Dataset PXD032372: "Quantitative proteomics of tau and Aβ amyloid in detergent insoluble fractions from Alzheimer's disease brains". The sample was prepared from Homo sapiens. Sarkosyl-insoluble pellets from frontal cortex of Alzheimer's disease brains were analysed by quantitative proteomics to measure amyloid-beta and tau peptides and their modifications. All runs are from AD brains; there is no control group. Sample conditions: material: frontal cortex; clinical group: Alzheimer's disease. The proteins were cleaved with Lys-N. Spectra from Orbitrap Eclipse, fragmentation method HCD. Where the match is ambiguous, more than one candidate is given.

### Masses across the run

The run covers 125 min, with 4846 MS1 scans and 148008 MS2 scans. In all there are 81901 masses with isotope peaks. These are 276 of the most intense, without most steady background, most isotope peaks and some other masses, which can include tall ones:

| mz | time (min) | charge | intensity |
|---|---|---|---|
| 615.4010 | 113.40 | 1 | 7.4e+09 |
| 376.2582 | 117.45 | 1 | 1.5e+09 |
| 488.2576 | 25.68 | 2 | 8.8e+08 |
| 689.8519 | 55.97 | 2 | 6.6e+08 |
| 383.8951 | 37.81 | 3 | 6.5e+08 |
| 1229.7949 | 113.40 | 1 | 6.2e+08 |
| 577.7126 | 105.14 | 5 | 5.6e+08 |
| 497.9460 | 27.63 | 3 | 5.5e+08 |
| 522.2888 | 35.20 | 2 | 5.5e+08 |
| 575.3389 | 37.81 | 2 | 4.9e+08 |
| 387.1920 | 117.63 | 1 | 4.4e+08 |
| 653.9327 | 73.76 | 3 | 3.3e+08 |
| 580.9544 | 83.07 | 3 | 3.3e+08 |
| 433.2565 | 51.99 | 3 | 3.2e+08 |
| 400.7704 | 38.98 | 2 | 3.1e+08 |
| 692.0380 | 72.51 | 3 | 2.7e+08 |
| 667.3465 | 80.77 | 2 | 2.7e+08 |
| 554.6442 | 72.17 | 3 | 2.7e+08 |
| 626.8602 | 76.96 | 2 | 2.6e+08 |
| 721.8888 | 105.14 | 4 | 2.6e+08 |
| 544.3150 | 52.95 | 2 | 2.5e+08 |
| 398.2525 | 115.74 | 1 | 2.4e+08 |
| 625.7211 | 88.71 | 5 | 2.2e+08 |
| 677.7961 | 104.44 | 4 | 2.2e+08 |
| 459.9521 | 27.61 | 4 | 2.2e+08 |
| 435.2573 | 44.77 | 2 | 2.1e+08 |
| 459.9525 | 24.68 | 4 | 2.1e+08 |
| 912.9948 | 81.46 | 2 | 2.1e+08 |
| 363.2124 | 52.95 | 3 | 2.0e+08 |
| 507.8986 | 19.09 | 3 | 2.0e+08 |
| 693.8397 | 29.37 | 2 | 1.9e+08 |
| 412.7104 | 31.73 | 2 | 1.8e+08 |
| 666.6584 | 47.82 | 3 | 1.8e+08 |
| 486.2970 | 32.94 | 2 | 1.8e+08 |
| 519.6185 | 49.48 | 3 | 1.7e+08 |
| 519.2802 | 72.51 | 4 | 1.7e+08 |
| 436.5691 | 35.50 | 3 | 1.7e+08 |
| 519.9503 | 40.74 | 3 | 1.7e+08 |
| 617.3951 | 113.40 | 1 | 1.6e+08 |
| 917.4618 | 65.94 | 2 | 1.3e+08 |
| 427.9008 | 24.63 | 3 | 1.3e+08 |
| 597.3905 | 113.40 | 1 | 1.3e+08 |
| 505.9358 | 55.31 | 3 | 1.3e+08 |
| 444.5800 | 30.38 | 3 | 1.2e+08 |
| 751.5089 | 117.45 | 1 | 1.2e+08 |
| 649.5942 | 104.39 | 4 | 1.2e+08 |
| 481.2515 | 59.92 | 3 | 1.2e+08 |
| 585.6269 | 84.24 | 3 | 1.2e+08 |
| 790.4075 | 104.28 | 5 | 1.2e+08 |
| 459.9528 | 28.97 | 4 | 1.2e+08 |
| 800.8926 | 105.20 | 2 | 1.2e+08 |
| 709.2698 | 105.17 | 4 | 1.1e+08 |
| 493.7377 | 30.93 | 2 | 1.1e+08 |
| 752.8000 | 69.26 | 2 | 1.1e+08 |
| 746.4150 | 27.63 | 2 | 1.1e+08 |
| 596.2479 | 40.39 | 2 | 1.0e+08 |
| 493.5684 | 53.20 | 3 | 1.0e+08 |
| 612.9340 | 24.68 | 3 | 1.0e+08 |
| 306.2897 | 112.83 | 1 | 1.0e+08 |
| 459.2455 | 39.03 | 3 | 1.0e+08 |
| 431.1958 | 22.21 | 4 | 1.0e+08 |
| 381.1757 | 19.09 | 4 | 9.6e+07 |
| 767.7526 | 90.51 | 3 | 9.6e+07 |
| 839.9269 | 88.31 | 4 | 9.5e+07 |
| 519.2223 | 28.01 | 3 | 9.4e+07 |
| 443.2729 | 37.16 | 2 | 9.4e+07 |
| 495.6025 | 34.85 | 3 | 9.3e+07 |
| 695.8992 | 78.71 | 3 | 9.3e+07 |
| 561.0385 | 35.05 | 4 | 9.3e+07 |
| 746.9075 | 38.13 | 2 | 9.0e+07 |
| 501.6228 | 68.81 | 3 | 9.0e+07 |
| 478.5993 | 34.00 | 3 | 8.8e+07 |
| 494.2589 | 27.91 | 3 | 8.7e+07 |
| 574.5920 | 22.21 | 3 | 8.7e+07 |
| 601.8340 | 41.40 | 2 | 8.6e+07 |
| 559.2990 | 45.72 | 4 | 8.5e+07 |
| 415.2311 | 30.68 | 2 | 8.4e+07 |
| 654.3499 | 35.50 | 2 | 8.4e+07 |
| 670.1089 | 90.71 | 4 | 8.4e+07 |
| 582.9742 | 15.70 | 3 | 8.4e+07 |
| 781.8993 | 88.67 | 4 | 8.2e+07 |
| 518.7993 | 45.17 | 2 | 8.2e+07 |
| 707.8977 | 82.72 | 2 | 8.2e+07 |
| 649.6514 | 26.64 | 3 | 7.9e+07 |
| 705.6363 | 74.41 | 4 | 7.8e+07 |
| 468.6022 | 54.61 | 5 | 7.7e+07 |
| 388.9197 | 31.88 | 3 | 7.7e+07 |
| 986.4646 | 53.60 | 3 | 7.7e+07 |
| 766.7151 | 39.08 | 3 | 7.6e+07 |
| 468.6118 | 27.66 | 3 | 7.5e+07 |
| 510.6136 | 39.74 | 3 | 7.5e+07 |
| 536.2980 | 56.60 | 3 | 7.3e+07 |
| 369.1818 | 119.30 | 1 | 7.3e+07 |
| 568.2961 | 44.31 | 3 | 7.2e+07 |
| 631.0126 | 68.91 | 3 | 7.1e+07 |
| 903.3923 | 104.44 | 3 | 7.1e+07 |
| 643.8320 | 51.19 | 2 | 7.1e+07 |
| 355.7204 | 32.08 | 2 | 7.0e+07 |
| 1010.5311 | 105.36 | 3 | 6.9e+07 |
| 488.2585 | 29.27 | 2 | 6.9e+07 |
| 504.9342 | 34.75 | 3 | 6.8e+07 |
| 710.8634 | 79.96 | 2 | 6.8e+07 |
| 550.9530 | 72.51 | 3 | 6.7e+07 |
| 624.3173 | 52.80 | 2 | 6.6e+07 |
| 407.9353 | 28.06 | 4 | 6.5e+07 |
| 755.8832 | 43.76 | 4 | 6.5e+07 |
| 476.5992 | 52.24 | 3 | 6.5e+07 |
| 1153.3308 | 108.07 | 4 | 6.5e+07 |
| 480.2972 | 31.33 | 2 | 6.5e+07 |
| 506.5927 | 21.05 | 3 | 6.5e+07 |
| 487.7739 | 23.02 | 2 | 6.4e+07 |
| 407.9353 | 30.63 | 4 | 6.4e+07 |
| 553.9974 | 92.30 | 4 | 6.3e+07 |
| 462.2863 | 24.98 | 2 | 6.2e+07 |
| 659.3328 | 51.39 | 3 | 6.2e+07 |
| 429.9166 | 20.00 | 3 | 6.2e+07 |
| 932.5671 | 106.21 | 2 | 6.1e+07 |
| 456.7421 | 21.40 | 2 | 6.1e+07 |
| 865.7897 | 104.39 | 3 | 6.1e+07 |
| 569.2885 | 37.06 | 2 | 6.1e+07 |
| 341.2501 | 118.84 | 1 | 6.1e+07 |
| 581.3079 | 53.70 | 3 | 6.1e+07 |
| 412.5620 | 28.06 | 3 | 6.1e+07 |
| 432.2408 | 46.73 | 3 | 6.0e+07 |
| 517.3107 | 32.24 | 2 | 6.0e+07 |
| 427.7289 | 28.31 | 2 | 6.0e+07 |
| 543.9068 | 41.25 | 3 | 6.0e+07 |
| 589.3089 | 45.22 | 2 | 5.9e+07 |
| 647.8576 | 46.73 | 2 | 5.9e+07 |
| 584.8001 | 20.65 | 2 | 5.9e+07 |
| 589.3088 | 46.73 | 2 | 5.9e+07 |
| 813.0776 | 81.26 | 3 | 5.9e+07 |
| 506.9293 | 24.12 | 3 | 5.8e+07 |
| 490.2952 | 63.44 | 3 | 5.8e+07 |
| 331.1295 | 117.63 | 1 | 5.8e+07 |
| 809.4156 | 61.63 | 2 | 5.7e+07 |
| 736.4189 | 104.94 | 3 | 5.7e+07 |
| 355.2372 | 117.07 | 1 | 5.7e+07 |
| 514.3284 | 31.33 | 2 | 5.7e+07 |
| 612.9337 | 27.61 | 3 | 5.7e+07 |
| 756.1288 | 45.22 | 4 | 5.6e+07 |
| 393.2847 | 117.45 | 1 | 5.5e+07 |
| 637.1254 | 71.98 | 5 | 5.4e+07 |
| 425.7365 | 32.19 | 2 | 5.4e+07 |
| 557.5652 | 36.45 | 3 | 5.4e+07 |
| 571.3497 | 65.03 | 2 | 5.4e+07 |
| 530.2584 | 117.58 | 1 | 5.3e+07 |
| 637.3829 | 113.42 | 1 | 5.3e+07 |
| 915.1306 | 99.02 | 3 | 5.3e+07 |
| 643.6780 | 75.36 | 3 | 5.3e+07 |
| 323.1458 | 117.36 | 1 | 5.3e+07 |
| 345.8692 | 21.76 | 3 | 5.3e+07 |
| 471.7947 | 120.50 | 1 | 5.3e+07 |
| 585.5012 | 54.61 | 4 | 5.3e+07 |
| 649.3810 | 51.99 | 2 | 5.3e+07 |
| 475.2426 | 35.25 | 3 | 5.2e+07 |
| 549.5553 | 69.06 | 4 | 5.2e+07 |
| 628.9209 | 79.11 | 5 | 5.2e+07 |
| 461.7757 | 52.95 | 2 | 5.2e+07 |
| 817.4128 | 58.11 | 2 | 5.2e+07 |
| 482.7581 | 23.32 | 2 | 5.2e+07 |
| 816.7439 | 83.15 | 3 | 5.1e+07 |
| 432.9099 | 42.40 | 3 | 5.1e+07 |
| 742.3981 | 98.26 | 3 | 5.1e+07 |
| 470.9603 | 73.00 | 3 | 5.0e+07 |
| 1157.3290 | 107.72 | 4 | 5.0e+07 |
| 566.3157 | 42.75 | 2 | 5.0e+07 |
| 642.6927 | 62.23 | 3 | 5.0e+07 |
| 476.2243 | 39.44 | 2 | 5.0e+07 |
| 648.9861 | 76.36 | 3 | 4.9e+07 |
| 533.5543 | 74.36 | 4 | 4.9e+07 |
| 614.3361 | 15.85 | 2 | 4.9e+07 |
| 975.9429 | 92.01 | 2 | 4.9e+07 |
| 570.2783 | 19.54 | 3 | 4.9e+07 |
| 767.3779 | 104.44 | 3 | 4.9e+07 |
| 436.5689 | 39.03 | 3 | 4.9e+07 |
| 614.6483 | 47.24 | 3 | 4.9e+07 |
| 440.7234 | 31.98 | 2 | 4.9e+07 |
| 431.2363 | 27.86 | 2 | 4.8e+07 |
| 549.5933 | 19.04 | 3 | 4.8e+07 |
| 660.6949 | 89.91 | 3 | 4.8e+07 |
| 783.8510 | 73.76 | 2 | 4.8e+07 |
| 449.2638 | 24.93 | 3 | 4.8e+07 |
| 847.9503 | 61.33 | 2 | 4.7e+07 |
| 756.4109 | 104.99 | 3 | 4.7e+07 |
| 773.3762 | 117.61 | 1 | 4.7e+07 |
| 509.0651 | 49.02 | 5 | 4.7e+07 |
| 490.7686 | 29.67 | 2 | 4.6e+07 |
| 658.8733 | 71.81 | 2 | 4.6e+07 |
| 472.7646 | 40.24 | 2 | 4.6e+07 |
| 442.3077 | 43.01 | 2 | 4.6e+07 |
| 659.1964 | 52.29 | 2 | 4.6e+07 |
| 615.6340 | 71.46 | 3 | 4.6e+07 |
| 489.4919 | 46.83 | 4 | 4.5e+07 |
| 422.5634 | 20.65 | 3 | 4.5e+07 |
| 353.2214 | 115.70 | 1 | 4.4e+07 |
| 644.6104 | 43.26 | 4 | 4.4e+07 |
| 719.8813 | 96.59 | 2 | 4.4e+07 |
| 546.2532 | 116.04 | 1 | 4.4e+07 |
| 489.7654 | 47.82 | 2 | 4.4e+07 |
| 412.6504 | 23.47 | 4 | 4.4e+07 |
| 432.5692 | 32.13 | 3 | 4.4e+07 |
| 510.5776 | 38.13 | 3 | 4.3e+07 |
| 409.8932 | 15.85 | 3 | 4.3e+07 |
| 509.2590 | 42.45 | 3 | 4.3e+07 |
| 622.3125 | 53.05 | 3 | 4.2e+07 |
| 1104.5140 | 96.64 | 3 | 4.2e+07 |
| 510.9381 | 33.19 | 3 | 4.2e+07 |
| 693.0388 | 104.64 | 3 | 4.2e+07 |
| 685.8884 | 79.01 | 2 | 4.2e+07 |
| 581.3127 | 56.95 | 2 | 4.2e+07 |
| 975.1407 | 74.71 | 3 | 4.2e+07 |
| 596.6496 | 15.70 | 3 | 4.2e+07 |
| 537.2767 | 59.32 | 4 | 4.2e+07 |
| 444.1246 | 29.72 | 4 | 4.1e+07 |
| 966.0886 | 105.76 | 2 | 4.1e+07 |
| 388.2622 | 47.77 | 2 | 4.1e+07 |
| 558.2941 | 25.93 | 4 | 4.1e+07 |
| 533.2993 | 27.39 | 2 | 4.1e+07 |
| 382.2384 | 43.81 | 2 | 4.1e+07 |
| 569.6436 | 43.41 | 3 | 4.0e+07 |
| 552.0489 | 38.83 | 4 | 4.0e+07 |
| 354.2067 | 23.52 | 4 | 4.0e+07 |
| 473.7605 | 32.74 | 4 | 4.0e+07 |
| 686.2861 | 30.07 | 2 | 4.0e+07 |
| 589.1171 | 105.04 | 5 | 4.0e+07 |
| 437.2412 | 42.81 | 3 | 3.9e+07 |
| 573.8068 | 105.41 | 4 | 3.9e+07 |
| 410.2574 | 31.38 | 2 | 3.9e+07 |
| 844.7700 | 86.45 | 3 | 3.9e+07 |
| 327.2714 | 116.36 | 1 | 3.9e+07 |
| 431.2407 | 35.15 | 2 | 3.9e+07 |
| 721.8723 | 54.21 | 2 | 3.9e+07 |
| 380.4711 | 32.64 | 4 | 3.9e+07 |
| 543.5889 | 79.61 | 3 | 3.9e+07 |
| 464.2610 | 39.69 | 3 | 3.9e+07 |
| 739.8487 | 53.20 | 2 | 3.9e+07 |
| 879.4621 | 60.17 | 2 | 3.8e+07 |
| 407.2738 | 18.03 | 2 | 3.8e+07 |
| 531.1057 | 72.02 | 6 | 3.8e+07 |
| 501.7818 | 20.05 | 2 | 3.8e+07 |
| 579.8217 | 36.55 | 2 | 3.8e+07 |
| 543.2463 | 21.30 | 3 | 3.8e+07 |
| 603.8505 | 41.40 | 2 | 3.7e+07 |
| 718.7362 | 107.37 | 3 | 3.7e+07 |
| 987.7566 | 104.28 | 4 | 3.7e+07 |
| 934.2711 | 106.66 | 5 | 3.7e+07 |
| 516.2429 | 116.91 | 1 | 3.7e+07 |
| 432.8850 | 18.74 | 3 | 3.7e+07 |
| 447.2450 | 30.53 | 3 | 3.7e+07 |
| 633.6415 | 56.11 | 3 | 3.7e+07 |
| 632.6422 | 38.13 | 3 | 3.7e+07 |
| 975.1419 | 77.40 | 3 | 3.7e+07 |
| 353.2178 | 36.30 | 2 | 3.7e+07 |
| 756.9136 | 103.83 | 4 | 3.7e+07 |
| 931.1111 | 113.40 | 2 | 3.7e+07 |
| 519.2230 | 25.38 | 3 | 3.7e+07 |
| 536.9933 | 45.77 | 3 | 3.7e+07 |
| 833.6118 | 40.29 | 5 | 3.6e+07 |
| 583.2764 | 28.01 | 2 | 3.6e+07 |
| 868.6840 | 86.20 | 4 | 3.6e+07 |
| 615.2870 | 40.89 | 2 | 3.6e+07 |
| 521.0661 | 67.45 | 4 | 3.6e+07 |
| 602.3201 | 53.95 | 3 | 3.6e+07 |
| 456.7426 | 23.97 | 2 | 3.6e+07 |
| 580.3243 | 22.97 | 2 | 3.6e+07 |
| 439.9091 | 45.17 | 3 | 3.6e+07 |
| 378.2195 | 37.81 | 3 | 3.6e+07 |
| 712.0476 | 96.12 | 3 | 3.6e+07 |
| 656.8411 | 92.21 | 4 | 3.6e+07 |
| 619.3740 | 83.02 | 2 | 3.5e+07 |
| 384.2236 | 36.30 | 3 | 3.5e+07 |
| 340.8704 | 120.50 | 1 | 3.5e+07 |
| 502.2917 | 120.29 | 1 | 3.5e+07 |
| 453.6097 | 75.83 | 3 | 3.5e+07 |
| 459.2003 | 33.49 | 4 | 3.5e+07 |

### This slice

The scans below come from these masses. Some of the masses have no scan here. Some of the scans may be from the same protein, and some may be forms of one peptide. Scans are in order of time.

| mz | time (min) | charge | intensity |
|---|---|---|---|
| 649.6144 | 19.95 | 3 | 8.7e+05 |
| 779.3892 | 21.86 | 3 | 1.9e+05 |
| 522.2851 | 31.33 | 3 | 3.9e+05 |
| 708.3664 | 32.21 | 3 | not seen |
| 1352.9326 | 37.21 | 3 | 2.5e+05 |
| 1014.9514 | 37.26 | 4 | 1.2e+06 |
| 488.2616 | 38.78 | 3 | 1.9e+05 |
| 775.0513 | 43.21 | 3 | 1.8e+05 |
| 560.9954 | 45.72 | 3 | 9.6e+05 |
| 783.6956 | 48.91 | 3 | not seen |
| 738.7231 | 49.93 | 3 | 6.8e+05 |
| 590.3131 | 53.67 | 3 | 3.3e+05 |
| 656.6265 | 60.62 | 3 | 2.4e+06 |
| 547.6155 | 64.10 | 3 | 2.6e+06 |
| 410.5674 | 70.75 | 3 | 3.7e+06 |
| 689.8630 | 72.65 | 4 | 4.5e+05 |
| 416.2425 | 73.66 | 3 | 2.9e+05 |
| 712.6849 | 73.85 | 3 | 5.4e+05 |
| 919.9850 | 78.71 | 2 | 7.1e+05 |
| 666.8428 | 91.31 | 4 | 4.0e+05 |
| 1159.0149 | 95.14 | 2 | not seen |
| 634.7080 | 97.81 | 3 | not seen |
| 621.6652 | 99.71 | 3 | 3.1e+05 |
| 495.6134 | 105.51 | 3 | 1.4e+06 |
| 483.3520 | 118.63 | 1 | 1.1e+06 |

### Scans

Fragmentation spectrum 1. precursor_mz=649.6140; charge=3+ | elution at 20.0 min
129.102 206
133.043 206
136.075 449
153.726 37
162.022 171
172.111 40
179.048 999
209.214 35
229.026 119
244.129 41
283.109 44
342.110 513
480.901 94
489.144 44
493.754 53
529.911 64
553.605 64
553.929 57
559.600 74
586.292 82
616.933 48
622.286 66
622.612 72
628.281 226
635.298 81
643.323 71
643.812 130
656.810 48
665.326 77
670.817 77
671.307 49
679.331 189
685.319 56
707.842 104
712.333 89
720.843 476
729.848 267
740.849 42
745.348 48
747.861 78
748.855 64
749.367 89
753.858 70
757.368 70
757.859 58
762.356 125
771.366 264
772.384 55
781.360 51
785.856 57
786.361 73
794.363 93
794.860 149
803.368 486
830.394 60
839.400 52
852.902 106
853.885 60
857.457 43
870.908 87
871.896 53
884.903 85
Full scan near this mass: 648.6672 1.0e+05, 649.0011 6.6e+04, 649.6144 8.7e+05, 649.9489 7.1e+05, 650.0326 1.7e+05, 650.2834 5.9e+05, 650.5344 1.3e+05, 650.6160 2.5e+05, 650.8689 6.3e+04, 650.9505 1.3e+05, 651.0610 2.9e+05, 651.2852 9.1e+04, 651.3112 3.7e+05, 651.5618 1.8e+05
Suggested sequence: KRSENKNEGQDATM(+15.99)YC(+57.02)
Match confidence: secure
Runners-up: nothing close
From: Neuroplastin (NPTN, Q9Y639)
Peak assignments: 133.043: C(cam) immonium | 136.075: Y immonium | 179.048: y1 | 342.110: y2 | 489.144: y3 | 493.754: b8 2+ | 586.292: b10 2+ | 628.281: precursor-CH4SO 3+ | 635.298: b11-NH3 2+ | 643.812: b11 2+ | 670.817: b12-NH3 2+ | 679.331: b12 2+ | 720.843: b13-H2O 2+ | 729.848: b13 2+ | 794.363: b14-H2O 2+ | 794.860: b14-NH3 2+ | 803.368: b14 2+ | 857.457: b7 | 884.903: b15 2+

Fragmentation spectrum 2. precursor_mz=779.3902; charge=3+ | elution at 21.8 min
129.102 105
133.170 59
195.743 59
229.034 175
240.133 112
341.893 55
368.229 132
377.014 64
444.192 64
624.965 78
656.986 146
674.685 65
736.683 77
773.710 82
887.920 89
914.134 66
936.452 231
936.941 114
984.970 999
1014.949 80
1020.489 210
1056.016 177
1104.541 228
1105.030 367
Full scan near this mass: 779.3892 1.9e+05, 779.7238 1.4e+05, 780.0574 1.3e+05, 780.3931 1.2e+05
Suggested sequence: KPAAPPPSPAAREEQSRSSASSQ
Match confidence: probable
Runners-up: nothing close
From: Centrosomal protein of 170 kDa protein B (CEP170B, Q9Y4F5)
Peak assignments: 240.133: internal PAA | 368.229: b4 | 773.710: precursor-NH3 3+ | 887.920: y17 2+ | 936.452: y18 2+ | 984.970: y19 2+ | 1020.489: y20 2+ | 1056.016: y21 2+ | 1104.541: y22 2+

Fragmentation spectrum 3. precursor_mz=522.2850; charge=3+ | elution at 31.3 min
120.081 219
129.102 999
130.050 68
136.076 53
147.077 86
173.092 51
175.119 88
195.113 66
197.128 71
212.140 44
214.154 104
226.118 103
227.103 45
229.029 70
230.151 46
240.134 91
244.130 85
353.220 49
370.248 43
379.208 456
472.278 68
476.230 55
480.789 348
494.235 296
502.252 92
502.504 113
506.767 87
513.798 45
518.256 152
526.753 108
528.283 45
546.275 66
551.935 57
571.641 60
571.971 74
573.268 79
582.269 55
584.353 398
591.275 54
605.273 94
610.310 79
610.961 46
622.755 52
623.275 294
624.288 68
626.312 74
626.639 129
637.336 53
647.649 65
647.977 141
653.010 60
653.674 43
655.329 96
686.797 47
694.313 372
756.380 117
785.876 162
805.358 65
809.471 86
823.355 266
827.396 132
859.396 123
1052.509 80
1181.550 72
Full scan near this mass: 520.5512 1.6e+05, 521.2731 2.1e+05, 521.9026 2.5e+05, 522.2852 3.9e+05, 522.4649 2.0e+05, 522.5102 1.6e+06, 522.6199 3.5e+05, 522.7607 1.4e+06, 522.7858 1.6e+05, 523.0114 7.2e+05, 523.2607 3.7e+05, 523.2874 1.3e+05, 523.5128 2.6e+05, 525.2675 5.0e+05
Suggested sequence: KSGPSPTTPQPLRAQ
Match confidence: probable
Runners-up: nothing close
From: Centrosomal protein of 170 kDa protein B (CEP170B, Q9Y4F5)
Peak assignments: 130.050: y1-NH3 | 147.077: y1 | 584.353: y5 | 637.336: b7-H2O | 655.329: b7 | 756.380: b8 | 809.471: y7
Looks chimeric with: KQIM(+15.99)GGFKETKEAEDGFR (4+), giving 175.119: y1 | 370.248: b3 | 379.208: y3 | 494.235: y4 | 623.275: y5 | 694.313: y6 | 823.355: y7 | 1052.509: y9 | 1181.550: y10

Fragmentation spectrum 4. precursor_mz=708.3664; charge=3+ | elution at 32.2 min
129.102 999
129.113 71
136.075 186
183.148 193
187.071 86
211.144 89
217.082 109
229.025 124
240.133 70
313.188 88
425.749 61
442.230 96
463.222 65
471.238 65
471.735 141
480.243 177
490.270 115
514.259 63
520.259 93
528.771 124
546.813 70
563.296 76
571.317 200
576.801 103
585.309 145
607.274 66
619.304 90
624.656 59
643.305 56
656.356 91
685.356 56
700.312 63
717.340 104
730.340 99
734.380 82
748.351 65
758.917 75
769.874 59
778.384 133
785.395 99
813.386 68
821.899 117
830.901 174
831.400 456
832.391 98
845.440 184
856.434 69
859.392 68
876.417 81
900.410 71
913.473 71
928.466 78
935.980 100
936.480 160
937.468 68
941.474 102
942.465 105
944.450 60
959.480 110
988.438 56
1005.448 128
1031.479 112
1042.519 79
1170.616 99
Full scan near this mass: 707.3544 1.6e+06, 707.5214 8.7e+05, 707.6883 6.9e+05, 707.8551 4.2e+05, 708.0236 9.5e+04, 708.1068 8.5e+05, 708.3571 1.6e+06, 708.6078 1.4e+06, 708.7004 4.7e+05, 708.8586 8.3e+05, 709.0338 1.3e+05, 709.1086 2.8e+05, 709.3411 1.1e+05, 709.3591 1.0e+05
Suggested sequence: KTVKHGAGAEISTVHPEQYA
Match confidence: probable
Runners-up: nothing close
From: Phosphatidylinositol 5-phosphate 4-kinase type-2 gamma (PIP4K2C, Q8TBX8)
Peak assignments: 136.075: Y immonium | 425.749: b9 2+ | 490.270: b10 2+ | 546.813: b11 2+ | 607.274: y5 | 758.917: b15 2+ | 944.450: y8 | 1031.479: y9

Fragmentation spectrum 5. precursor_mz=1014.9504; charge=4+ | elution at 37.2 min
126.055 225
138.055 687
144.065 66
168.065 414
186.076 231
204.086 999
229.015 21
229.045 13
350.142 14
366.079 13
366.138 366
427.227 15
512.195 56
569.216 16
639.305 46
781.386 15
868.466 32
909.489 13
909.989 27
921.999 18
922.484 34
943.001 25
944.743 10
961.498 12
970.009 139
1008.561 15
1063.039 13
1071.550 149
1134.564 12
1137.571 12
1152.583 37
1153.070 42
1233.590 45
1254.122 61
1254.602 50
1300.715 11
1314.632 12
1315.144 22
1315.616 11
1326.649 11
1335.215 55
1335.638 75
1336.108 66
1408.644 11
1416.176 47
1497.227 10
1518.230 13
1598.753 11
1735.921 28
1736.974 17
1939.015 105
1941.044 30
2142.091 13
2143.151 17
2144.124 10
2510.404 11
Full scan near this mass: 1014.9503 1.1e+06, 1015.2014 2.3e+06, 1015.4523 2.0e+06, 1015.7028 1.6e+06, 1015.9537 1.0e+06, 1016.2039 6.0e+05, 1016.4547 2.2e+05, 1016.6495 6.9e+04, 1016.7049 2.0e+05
Suggested sequence: KANATIEVKAAPDITGH plus an N-glycan near 2321 Da; its composition is open
Match confidence: probable
Runners-up: nothing close
From: Neuroplastin (NPTN, Q9Y639)
Peak assignments: 138.055: HexNAc fragment | 144.065: HexNAc fragment | 168.065: HexNAc-2H2O | 186.076: HexNAc-H2O | 204.086: HexNAc | 366.138: HexHexNAc | 427.227: y4 | 512.195: HexHexNAcFuc | 639.305: y6 | 781.386: y8 | 868.466: Y0 2+ | 909.489: y9 | 970.009: Y1 2+ | 1008.561: y10 | 1071.550: Y2 2+ | 1137.571: y11 | 1152.583: Y3 2+ | 1233.590: Y4 2+ | 1314.632: Y5 2+ | 1315.144: Y5 2+ M+1 | 1735.921: Y0 | 1939.015: Y1 | 2142.091: Y2

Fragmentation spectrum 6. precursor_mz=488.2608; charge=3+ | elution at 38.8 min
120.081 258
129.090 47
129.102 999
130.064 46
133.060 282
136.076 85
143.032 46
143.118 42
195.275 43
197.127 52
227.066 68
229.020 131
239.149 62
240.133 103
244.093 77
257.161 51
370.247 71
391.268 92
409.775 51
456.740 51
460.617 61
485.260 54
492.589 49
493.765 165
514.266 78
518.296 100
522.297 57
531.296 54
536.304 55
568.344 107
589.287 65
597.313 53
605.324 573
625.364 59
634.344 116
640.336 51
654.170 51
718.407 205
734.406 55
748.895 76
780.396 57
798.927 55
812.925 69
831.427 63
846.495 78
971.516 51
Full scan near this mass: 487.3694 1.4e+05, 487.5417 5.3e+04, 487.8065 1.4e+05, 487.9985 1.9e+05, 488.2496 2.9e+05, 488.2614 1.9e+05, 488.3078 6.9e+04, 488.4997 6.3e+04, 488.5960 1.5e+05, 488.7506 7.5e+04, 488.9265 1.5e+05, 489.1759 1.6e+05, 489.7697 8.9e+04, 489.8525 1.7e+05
Suggested sequence: KQIC(+57.02)SQLSTRLE
Match confidence: probable
Runners-up: nothing close
From: Rab GTPase-activating protein 1-like, isoform 10 (RABGAP1L, B7ZAP0)
Peak assignments: 120.081: b2-H2O 2+ | 239.149: b2-H2O | 240.133: b2-NH3 | 257.161: b2 | 370.247: b3 | 518.296: y4 | 605.324: y5 | 718.407: y6

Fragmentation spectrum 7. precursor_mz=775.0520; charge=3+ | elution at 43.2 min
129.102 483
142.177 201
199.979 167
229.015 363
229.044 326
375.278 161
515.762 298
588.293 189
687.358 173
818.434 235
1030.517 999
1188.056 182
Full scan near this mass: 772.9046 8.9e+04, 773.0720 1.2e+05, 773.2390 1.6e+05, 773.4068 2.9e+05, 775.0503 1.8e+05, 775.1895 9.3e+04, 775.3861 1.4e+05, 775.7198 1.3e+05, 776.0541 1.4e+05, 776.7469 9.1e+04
Suggested sequence: KEDSKTFDQLTPDESKERLG
Match confidence: uncertain
Runners-up: nothing close
From: Reticulocalbin-1 (RCN1, Q15293), if the peptide is right
Peak assignments: 515.762: y9 2+ | 588.293: b5 | 818.434: y7 | 1030.517: y9

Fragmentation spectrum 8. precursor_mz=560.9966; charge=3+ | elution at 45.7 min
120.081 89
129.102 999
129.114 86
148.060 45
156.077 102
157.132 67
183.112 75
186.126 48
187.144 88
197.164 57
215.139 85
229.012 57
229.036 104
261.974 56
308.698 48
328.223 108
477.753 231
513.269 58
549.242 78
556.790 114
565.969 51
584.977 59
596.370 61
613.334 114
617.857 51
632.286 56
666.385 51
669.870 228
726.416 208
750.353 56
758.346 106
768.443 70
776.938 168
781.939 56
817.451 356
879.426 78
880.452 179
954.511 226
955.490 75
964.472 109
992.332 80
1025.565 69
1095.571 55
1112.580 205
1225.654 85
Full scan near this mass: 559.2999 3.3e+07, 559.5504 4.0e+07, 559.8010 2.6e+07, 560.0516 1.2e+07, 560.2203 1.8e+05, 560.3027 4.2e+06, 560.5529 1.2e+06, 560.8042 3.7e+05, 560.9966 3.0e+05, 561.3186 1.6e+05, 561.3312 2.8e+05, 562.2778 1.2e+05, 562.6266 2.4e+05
Suggested sequence: KTILISAHGNSSRALL
Match confidence: secure
Runners-up: nothing close
From: Bisphosphoglycerate mutase (BPGM, P07738)
Peak assignments: 129.114: R immonium | 187.144: internal TI-CO | 215.139: internal TI | 328.223: internal TIL | 477.753: y9 2+ | 513.269: y10 2+ | 556.790: y11 2+ | 613.334: y12 2+ | 669.870: y13 2+ | 726.416: y14 2+ | 768.443: y15-NH3 2+ | 776.938: y15 2+ | 817.451: y8 | 954.511: y9 | 1025.565: y10 | 1095.571: y11-NH3 | 1112.580: y11 | 1225.654: y12

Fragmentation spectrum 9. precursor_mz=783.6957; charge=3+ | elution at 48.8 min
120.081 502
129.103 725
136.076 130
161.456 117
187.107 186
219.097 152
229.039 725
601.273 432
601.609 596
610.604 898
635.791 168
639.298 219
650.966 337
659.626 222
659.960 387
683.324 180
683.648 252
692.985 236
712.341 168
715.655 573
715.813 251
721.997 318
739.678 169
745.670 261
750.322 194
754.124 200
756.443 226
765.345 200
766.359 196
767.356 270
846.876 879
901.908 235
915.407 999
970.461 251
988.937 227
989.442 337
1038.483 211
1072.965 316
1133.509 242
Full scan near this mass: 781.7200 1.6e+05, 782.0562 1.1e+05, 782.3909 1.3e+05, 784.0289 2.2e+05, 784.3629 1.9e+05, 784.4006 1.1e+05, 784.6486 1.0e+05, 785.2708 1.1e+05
Suggested sequence: KPRAEDSGEYHC(+57.02)VYHFVSAP
Match confidence: secure
Runners-up: nothing close
From: Neuroplastin (NPTN, Q9Y639)
Peak assignments: 120.081: F immonium | 136.076: Y immonium | 187.107: y2 | 635.791: b11 2+ | 715.813: b12 2+ | 765.345: b13 2+ | 767.356: b7-NH3 | 846.876: b14 2+ | 915.407: b15 2+ | 970.461: b9 | 988.937: b16 2+ | 989.442: b16 2+ M+1 | 1038.483: b17 2+ | 1072.965: b18-H2O 2+ | 1133.509: b10

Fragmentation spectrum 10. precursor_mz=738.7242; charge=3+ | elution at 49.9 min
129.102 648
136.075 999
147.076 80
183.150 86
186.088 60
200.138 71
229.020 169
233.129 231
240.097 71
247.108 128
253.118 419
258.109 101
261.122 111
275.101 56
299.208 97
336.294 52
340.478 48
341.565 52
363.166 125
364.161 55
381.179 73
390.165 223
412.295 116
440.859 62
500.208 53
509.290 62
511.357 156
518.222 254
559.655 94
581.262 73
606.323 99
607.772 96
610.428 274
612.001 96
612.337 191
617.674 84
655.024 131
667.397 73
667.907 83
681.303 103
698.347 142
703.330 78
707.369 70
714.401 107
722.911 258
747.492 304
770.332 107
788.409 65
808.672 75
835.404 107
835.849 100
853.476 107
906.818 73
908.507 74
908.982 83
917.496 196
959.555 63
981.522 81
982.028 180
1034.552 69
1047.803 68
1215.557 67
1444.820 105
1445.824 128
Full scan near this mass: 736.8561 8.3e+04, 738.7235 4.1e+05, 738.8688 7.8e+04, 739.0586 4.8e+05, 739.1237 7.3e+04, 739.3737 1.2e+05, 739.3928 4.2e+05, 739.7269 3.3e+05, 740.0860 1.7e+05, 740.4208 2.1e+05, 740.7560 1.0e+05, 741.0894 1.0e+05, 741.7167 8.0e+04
Suggested sequence: KAVLVVHPDKATGQPYEQYA
Match confidence: secure
Runners-up: nothing close
From: Auxilin (DNAJC6, O75061)
Peak assignments: 136.075: Y immonium | 186.088: internal GQ | 200.138: b2 | 233.129: internal PY-CO | 240.097: internal EQ-H2O | 253.118: y2 | 258.109: internal EQ | 261.122: internal PY | 299.208: b3 | 363.166: y3-H2O | 381.179: y3 | 390.165: internal PYE | 412.295: b4 | 511.357: b5 | 518.222: internal QPYE | 610.428: b6 | 714.401: b14-NH3 2+ | 722.911: b14 2+ | 747.492: b7 | 770.332: y6 | 908.507: b17-H2O 2+ | 908.982: b17-NH3 2+ | 917.496: b17 2+ | 959.555: b9 | 981.522: b18 2+ | 982.028: b18 2+ M+1 | 1444.820: b14 | 1445.824: b14 M+1

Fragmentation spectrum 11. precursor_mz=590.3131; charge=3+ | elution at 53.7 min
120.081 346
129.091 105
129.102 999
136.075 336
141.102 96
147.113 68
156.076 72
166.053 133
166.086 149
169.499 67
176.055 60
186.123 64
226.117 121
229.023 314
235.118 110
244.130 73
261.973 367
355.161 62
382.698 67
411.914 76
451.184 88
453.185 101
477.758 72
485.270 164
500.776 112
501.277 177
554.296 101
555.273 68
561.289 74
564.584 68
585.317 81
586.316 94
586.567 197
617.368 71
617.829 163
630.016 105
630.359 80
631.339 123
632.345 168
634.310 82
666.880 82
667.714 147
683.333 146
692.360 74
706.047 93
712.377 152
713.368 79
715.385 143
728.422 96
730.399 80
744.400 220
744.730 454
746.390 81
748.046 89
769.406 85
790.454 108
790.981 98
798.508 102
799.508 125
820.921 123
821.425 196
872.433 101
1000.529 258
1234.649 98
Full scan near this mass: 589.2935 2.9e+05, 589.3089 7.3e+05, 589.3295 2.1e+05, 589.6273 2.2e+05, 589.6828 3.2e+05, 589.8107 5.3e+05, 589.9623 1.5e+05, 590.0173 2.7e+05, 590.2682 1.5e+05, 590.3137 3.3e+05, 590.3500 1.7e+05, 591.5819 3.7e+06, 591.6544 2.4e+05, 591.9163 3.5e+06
Suggested sequence: KSVGYPHPDWIWRK
Match confidence: probable
Runners-up: nothing close
From: Neuroplastin (NPTN, Q9Y639)
Peak assignments: 129.102: y1-H2O | 136.075: Y immonium | 147.113: y1 | 500.776: y7 2+ | 617.829: y9 2+ | 632.345: b6 | 769.406: b7 | 820.921: y13 2+ | 821.425: y13 2+ M+1 | 1000.529: y7 | 1234.649: y9

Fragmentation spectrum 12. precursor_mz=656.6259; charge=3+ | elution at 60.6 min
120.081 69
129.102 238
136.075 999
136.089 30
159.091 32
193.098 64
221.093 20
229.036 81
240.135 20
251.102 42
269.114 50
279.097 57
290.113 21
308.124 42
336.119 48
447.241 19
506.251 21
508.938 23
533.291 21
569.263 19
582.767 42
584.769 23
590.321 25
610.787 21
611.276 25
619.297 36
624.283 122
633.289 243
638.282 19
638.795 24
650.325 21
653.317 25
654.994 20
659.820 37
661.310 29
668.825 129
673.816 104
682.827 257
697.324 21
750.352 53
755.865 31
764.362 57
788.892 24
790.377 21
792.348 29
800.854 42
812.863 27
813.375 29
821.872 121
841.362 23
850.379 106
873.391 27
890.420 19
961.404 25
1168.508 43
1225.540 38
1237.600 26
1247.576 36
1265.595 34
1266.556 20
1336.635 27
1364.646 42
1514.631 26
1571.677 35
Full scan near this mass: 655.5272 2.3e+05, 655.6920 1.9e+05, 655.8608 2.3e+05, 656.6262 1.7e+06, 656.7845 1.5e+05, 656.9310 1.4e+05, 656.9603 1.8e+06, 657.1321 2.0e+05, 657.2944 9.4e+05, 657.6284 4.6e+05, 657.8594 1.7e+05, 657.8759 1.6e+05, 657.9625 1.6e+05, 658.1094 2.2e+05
Suggested sequence: KSC(+57.02)VPRC(+57.02)FETVYDGYS
Match confidence: probable
Runners-up: nothing close
From: Ly-6/neurotoxin-like protein 1 (LYNX1, P0DP58)
Peak assignments: 120.081: F immonium | 136.075: Y immonium | 193.098: internal GY-CO | 221.093: internal GY | 251.102: y2-H2O | 269.114: y2 | 279.097: internal YD | 308.124: y3-H2O | 336.119: internal YDG | 582.767: b9 2+ | 624.283: b10-H2O 2+ | 633.289: b10 2+ | 673.816: b11-H2O 2+ | 682.827: b11 2+ | 764.362: b12 2+ | 812.863: b13-H2O 2+ | 821.872: b13 2+ | 841.362: b14-H2O 2+ | 850.379: b14 2+ | 1247.576: b10-H2O | 1265.595: b10 | 1364.646: b11

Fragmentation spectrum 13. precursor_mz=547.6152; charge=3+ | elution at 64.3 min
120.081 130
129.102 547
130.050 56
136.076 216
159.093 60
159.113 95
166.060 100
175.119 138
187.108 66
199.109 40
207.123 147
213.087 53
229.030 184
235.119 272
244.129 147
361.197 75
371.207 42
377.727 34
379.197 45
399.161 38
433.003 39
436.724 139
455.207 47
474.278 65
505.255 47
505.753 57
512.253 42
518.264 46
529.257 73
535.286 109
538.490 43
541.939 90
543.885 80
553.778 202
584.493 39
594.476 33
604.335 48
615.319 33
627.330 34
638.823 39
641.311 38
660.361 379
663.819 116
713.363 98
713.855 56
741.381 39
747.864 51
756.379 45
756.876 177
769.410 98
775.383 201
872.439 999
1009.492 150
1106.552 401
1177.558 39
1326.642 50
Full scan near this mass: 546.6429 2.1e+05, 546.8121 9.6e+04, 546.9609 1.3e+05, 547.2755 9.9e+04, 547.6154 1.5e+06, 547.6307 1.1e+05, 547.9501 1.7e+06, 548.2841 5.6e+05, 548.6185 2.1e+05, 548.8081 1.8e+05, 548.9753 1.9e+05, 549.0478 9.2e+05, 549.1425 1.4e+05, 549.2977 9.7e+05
Compared with scan 11, this peptide measures about 128.09 Da lighter. Recurring here: that scan's b7. Shifted by that mass, divided by the ion's charge: scan 11's y7 to 872.439 (y6 here), y7 2+ to 436.724 (y6 2+ here), y9 to 1106.552 (y8 here), y9 2+ to 553.778 (y8 2+ here), y13 2+ to 756.876 (y12 2+ here).
Suggested sequence: KSVGYPHPDWIWR
Match confidence: secure
Runners-up: nothing close
From: Neuroplastin (NPTN, Q9Y639)
Peak assignments: 136.076: Y immonium | 159.093: W immonium | 159.113: internal SV-CO | 175.119: y1 | 187.108: internal SV | 199.109: b2-NH3 | 207.123: internal PH-CO | 213.087: internal PD | 235.119: internal PH | 244.129: internal SVG | 361.197: y2 | 379.197: y5-H2O 2+ | 436.724: y6 2+ | 455.207: internal GYPH | 474.278: y3 | 505.255: y7 2+ | 505.753: y7 2+ M+1 | 512.253: internal PDWI | 518.264: b5-NH3 | 535.286: b5 | 541.939: precursor-NH3 3+ | 553.778: y8 2+ | 615.319: b6-NH3 | 660.361: y4 | 663.819: y10 2+ | 713.363: y11 2+ | 747.864: y12-H2O 2+ | 756.876: y12 2+ | 769.410: b7 | 775.383: y5 | 872.439: y6 | 1009.492: y7 | 1106.552: y8 | 1326.642: y10

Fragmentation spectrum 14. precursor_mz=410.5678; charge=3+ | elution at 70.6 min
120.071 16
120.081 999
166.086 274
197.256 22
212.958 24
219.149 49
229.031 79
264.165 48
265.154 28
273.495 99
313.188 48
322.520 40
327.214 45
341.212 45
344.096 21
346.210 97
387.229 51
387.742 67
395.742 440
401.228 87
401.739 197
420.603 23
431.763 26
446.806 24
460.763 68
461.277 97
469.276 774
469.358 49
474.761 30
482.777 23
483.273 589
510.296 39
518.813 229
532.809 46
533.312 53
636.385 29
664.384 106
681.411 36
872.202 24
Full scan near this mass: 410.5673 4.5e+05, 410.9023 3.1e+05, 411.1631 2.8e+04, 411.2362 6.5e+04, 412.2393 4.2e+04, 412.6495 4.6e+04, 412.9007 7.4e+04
Suggested sequence: (+42.01)-AARRALHFVF
Match confidence: probable
Runners-up: nothing close
From: Glyoxalase domain-containing protein 4 (GLOD4, Q9HC38)
Peak assignments: 120.081: F immonium | 166.086: y1 | 265.154: y2 | 341.212: b6 2+ | 401.228: b7-NH3 2+ | 474.761: b8-NH3 2+ | 483.273: b8 2+ | 532.809: b9 2+ | 533.312: b9 2+ M+1 | 664.384: b6-NH3 | 681.411: b6

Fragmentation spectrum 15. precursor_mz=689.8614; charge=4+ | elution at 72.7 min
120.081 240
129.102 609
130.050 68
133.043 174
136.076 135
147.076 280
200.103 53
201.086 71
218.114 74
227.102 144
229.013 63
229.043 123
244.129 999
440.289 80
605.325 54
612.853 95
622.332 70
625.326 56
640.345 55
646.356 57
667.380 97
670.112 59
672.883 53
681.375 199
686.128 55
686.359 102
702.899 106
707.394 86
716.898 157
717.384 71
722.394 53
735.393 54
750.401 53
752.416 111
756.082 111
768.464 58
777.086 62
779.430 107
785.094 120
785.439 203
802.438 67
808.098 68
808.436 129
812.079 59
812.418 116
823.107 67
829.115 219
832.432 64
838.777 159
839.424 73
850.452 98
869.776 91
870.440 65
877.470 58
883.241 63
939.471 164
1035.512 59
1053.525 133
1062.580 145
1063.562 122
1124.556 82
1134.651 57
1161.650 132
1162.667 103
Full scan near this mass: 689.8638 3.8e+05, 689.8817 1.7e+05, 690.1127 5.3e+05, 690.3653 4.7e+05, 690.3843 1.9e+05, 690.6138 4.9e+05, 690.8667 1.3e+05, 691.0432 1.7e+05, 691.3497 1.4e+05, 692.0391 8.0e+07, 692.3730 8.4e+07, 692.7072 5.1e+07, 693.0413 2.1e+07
Suggested sequence: KLELQGVKGGVDHAAAFGRIAFSC(+57.02)PQ
Match confidence: probable
Runners-up: nothing close
From: Glyoxalase domain-containing protein 4 (GLOD4, Q9HC38)
Peak assignments: 120.081: F immonium | 130.050: y1-NH3 | 133.043: C(cam) immonium | 147.076: y1 | 227.102: y2-NH3 | 244.129: y2 | 612.853: b12 2+ | 681.375: b13 2+ | 716.898: b14 2+ | 752.416: b15 2+ | 756.082: b22 3+ | 768.464: b7 | 779.430: b16-NH3 2+ | 785.094: b23 3+ | 1035.512: y9

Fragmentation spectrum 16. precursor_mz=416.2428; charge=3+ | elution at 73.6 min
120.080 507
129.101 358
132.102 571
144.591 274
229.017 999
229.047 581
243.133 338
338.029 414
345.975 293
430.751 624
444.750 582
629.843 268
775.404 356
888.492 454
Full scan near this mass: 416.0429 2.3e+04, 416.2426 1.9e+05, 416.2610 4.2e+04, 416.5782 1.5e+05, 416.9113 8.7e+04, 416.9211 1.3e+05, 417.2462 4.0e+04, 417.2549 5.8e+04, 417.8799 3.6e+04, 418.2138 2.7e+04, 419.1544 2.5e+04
Suggested sequence: KRDVEFLVQL
Match confidence: probable
Runners-up: nothing close
From: Phosphatidylinositol 5-phosphate 4-kinase type-2 gamma (PIP4K2C, Q8TBX8)
Peak assignments: 120.080: F immonium | 132.102: y1 | 243.133: y2-NH3 | 444.750: b7 2+ | 775.404: b6 | 888.492: b7

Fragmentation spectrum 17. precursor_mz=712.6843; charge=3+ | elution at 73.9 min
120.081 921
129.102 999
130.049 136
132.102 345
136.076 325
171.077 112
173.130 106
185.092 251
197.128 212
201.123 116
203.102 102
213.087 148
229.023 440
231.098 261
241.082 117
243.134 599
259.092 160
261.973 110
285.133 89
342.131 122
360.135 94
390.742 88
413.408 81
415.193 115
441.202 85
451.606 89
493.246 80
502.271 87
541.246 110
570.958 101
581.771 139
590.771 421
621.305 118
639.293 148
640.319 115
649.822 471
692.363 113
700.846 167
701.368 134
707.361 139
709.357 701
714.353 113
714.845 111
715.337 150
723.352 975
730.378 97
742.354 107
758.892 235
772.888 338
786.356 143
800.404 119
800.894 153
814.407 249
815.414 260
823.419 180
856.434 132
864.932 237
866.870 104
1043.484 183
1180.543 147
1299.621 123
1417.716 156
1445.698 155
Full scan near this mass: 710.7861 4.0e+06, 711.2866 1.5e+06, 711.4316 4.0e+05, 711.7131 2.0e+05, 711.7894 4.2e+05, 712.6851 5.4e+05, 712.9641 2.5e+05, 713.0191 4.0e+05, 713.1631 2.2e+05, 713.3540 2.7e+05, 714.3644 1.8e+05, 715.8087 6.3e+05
Suggested sequence: KIVDRIDNDGDGFVTTEEL
Match confidence: probable
Runners-up: nothing close
From: Reticulocalbin-1 (RCN1, Q15293)
Peak assignments: 120.081: F immonium | 132.102: y1 | 243.134: y2-H2O | 621.305: b11 2+ | 649.822: b12 2+ | 714.353: b13-H2O 2+ | 714.845: b13-NH3 2+ | 723.352: b13 2+ | 772.888: b14 2+ | 814.407: b15-H2O 2+ | 823.419: b15 2+ | 864.932: b16-H2O 2+ | 1445.698: b13

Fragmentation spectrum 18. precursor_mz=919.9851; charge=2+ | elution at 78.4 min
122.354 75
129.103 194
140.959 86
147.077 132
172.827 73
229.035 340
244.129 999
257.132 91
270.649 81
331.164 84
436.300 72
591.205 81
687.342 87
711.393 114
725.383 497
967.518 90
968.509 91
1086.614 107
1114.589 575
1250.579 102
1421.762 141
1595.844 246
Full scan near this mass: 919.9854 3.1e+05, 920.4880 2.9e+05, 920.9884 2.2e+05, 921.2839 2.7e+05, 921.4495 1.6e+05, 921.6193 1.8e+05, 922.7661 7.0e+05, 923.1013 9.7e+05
Suggested sequence: KPTTPTGLGGGFPPLSSPQ
Match confidence: probable
Runners-up: nothing close
From: Auxilin (DNAJC6, O75061)
Peak assignments: 147.077: y1 | 244.129: y2 | 331.164: y3 | 711.393: b15 2+ | 725.383: y7 | 967.518: b11 | 1114.589: b12 | 1595.844: b17

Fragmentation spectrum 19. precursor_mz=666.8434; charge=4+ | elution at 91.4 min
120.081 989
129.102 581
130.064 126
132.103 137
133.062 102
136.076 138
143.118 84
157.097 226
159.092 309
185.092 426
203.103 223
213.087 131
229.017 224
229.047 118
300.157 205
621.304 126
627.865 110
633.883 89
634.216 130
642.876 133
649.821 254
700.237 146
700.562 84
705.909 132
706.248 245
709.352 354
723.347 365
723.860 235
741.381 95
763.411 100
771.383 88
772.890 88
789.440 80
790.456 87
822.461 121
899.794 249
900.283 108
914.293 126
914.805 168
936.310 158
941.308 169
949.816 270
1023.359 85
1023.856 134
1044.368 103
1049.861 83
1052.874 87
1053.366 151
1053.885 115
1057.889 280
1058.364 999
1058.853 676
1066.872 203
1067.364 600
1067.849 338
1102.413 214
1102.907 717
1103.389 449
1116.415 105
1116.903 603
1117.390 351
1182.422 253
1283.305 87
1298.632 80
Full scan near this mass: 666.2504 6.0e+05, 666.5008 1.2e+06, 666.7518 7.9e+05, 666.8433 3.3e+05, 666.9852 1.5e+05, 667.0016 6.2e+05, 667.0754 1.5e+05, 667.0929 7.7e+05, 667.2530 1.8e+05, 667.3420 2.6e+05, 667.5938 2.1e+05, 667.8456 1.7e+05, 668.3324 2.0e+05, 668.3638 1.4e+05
Against scan 17, this peptide measures about 528.31 Da heavier. Shared peaks include scan 17's b11 2+, b12 2+, b13 2+, b14 2+ and y1.
Suggested sequence: KIVDRIDNDGDGFVTTEELKTWI
Match confidence: probable
Runners-up: nothing close
From: Reticulocalbin-1 (RCN1, Q15293)
Peak assignments: 120.081: F immonium | 132.103: y1 | 159.092: W immonium | 621.304: b11 2+ | 649.821: b12 2+ | 723.347: b13 2+ | 772.890: b14 2+ | 789.440: y6 | 1298.632: b12

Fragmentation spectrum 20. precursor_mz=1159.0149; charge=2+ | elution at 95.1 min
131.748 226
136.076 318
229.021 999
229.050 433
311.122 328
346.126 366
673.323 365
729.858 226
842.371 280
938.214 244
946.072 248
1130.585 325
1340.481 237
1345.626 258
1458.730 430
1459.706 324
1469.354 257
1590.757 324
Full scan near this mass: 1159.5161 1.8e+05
Suggested sequence: KMTLSNPSELDELMSEEAYE picked at isotope +1
Match confidence: uncertain
Runners-up: nothing close
From: Glycine cleavage system H protein, mitochondrial (GCSH, P23434), if the peptide is right
Peak assignments: 136.076: Y immonium | 311.122: y2 | 346.126: internal SEE | 673.323: b12 2+ | 729.858: b13 2+ | 1345.626: b12

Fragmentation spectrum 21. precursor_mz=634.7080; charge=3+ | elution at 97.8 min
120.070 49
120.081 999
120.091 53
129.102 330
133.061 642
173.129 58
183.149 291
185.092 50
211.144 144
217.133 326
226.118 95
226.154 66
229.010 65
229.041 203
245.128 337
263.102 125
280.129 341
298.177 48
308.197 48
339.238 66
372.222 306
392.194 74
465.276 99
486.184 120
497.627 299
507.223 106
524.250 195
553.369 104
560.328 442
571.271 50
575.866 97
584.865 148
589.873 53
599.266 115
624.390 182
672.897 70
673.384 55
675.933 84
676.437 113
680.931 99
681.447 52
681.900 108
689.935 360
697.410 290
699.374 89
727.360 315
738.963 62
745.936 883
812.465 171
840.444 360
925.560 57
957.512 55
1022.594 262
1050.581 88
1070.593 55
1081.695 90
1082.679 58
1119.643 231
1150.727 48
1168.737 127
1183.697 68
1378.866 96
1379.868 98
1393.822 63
Suggested sequence: KPLTIKSITVSPIPFFN
Match confidence: secure
Runners-up: nothing close
From: Auxilin (DNAJC6, O75061)
Peak assignments: 120.081: F immonium | 133.061: y1 | 226.154: b2 | 263.102: y2-NH3 | 280.129: y2 | 298.177: internal SPI | 308.197: internal PIP | 339.238: b3 | 392.194: internal PFF | 507.223: y4-NH3 | 524.250: y4 | 553.369: b5 | 575.866: b11-H2O 2+ | 584.865: b11 2+ | 624.390: b12-H2O 2+ | 680.931: b13-H2O 2+ | 689.935: b13 2+ | 1081.695: b10 | 1150.727: b11-H2O | 1168.737: b11 | 1378.866: b13 | 1379.868: b13 M+1

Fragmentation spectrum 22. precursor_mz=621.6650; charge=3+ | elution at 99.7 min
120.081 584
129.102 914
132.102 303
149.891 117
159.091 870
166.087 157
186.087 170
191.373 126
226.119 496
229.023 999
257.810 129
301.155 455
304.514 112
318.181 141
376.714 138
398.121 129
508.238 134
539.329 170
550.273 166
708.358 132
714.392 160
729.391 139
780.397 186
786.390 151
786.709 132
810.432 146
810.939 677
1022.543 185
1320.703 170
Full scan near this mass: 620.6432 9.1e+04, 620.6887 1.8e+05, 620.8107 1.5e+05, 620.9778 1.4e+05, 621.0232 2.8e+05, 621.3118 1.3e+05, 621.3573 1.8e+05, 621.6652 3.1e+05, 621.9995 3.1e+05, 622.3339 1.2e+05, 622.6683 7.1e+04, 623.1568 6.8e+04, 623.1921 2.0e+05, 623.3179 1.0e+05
Suggested sequence: KKDNFFIELGQPQWL
Match confidence: probable
Runners-up: nothing close
From: Sodium/calcium exchanger 2 (SLC8A2, Q9UPR5)
Peak assignments: 120.081: F immonium | 129.102: b2 2+ | 132.102: y1 | 159.091: W immonium | 318.181: y2 | 780.397: b6 | 1022.543: b8 | 1320.703: b11

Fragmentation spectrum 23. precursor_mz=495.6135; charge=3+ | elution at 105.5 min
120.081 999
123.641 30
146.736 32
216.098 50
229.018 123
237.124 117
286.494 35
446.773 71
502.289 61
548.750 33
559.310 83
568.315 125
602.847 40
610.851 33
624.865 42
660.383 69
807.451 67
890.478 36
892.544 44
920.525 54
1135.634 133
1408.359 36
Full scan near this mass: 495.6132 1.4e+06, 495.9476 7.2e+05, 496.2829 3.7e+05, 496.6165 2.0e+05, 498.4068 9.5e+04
Suggested sequence: KRFLDFITNIFA
Match confidence: probable
Runners-up: nothing close
From: Phosphatidylinositol 5-phosphate 4-kinase type-2 gamma (PIP4K2C, Q8TBX8)
Peak assignments: 120.081: F immonium | 216.098: internal TN | 237.124: y2 | 502.289: b8-H2O 2+ | 559.310: b9-H2O 2+ | 568.315: b9 2+ | 624.865: b10 2+ | 660.383: b5 | 807.451: b6 | 892.544: a7 | 920.525: b7 | 1135.634: b9

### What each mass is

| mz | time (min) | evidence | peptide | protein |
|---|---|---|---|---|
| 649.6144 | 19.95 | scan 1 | KRSENKNEGQDATM(+15.99)YC(+57.02) | NPTN |
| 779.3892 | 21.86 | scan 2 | KPAAPPPSPAAREEQSRSSASSQ | CEP170B |
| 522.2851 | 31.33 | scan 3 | KSGPSPTTPQPLRAQ | CEP170B |
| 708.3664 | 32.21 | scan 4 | KTVKHGAGAEISTVHPEQYA | PIP4K2C |
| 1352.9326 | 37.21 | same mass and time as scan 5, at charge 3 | KANATIEVKAAPDITGH plus an N-glycan near 2321 Da; its composition is open | NPTN |
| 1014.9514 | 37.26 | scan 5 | KANATIEVKAAPDITGH with an N-glycan of about 2321 Da, composition not settled | NPTN |
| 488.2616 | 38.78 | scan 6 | KQIC(+57.02)SQLSTRLE | RABGAP1L |
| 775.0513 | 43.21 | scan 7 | KEDSKTFDQLTPDESKERLG (uncertain) | RCN1, if the peptide is right |
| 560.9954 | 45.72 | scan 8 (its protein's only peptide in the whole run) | KTILISAHGNSSRALL | BPGM (rests on one peptide) |
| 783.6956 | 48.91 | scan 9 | KPRAEDSGEYHC(+57.02)VYHFVSAP | NPTN |
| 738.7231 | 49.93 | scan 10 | KAVLVVHPDKATGQPYEQYA | DNAJC6 |
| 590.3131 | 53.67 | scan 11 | KSVGYPHPDWIWRK | NPTN |
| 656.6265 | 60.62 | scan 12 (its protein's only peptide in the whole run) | KSC(+57.02)VPRC(+57.02)FETVYDGYS | LYNX1 (rests on one peptide) |
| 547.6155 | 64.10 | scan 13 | KSVGYPHPDWIWR | NPTN |
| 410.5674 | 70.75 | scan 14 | (+42.01)-AARRALHFVF | GLOD4 |
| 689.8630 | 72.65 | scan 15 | KLELQGVKGGVDHAAAFGRIAFSC(+57.02)PQ | GLOD4 |
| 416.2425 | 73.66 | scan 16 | KRDVEFLVQL | PIP4K2C |
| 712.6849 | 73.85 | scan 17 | KIVDRIDNDGDGFVTTEEL | RCN1 |
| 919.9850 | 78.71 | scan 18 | KPTTPTGLGGGFPPLSSPQ | DNAJC6 |
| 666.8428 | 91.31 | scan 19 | KIVDRIDNDGDGFVTTEELKTWI | RCN1 |
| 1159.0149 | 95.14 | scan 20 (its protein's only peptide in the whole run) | KMTLSNPSELDELMSEEAYE picked at isotope +1 (uncertain) | GCSH, if the peptide is right (rests on one peptide) |
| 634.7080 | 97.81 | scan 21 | KPLTIKSITVSPIPFFN | DNAJC6 |
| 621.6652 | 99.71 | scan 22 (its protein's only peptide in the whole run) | KKDNFFIELGQPQWL | SLC8A2 (rests on one peptide) |
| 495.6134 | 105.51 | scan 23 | KRFLDFITNIFA | PIP4K2C |
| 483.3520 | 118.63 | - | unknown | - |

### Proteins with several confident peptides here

- Scans 1, 5, 9, 11 and 13: 5 peptides of Neuroplastin (NPTN, Q9Y639). These scans cover residues 207-273 of its 398 residues.
- Scans 2 and 3: 2 peptides of Centrosomal protein of 170 kDa protein B (CEP170B, Q9Y4F5). These scans cover residues 968-982 and 1081-1103 of its 1589 residues.
- Scans 4, 16 and 23: 3 peptides of Phosphatidylinositol 5-phosphate 4-kinase type-2 gamma (PIP4K2C, Q8TBX8). These scans cover residues 267-276 and 390-421 of its 421 residues.
- Scans 10, 18 and 21: 3 peptides of Auxilin (DNAJC6, O75061). These scans cover residues 229-245, 693-711 and 871-890 of its 913 residues.
- Scans 14 and 15: 2 peptides of Glyoxalase domain-containing protein 4 (GLOD4, Q9HC38). These scans cover residues 2-11 and 198-223 of its 313 residues.
- Scans 17 and 19: 2 peptides of Reticulocalbin-1 (RCN1, Q15293). These scans cover residues 86-108 of its 331 residues. Scan 7 may belong here too.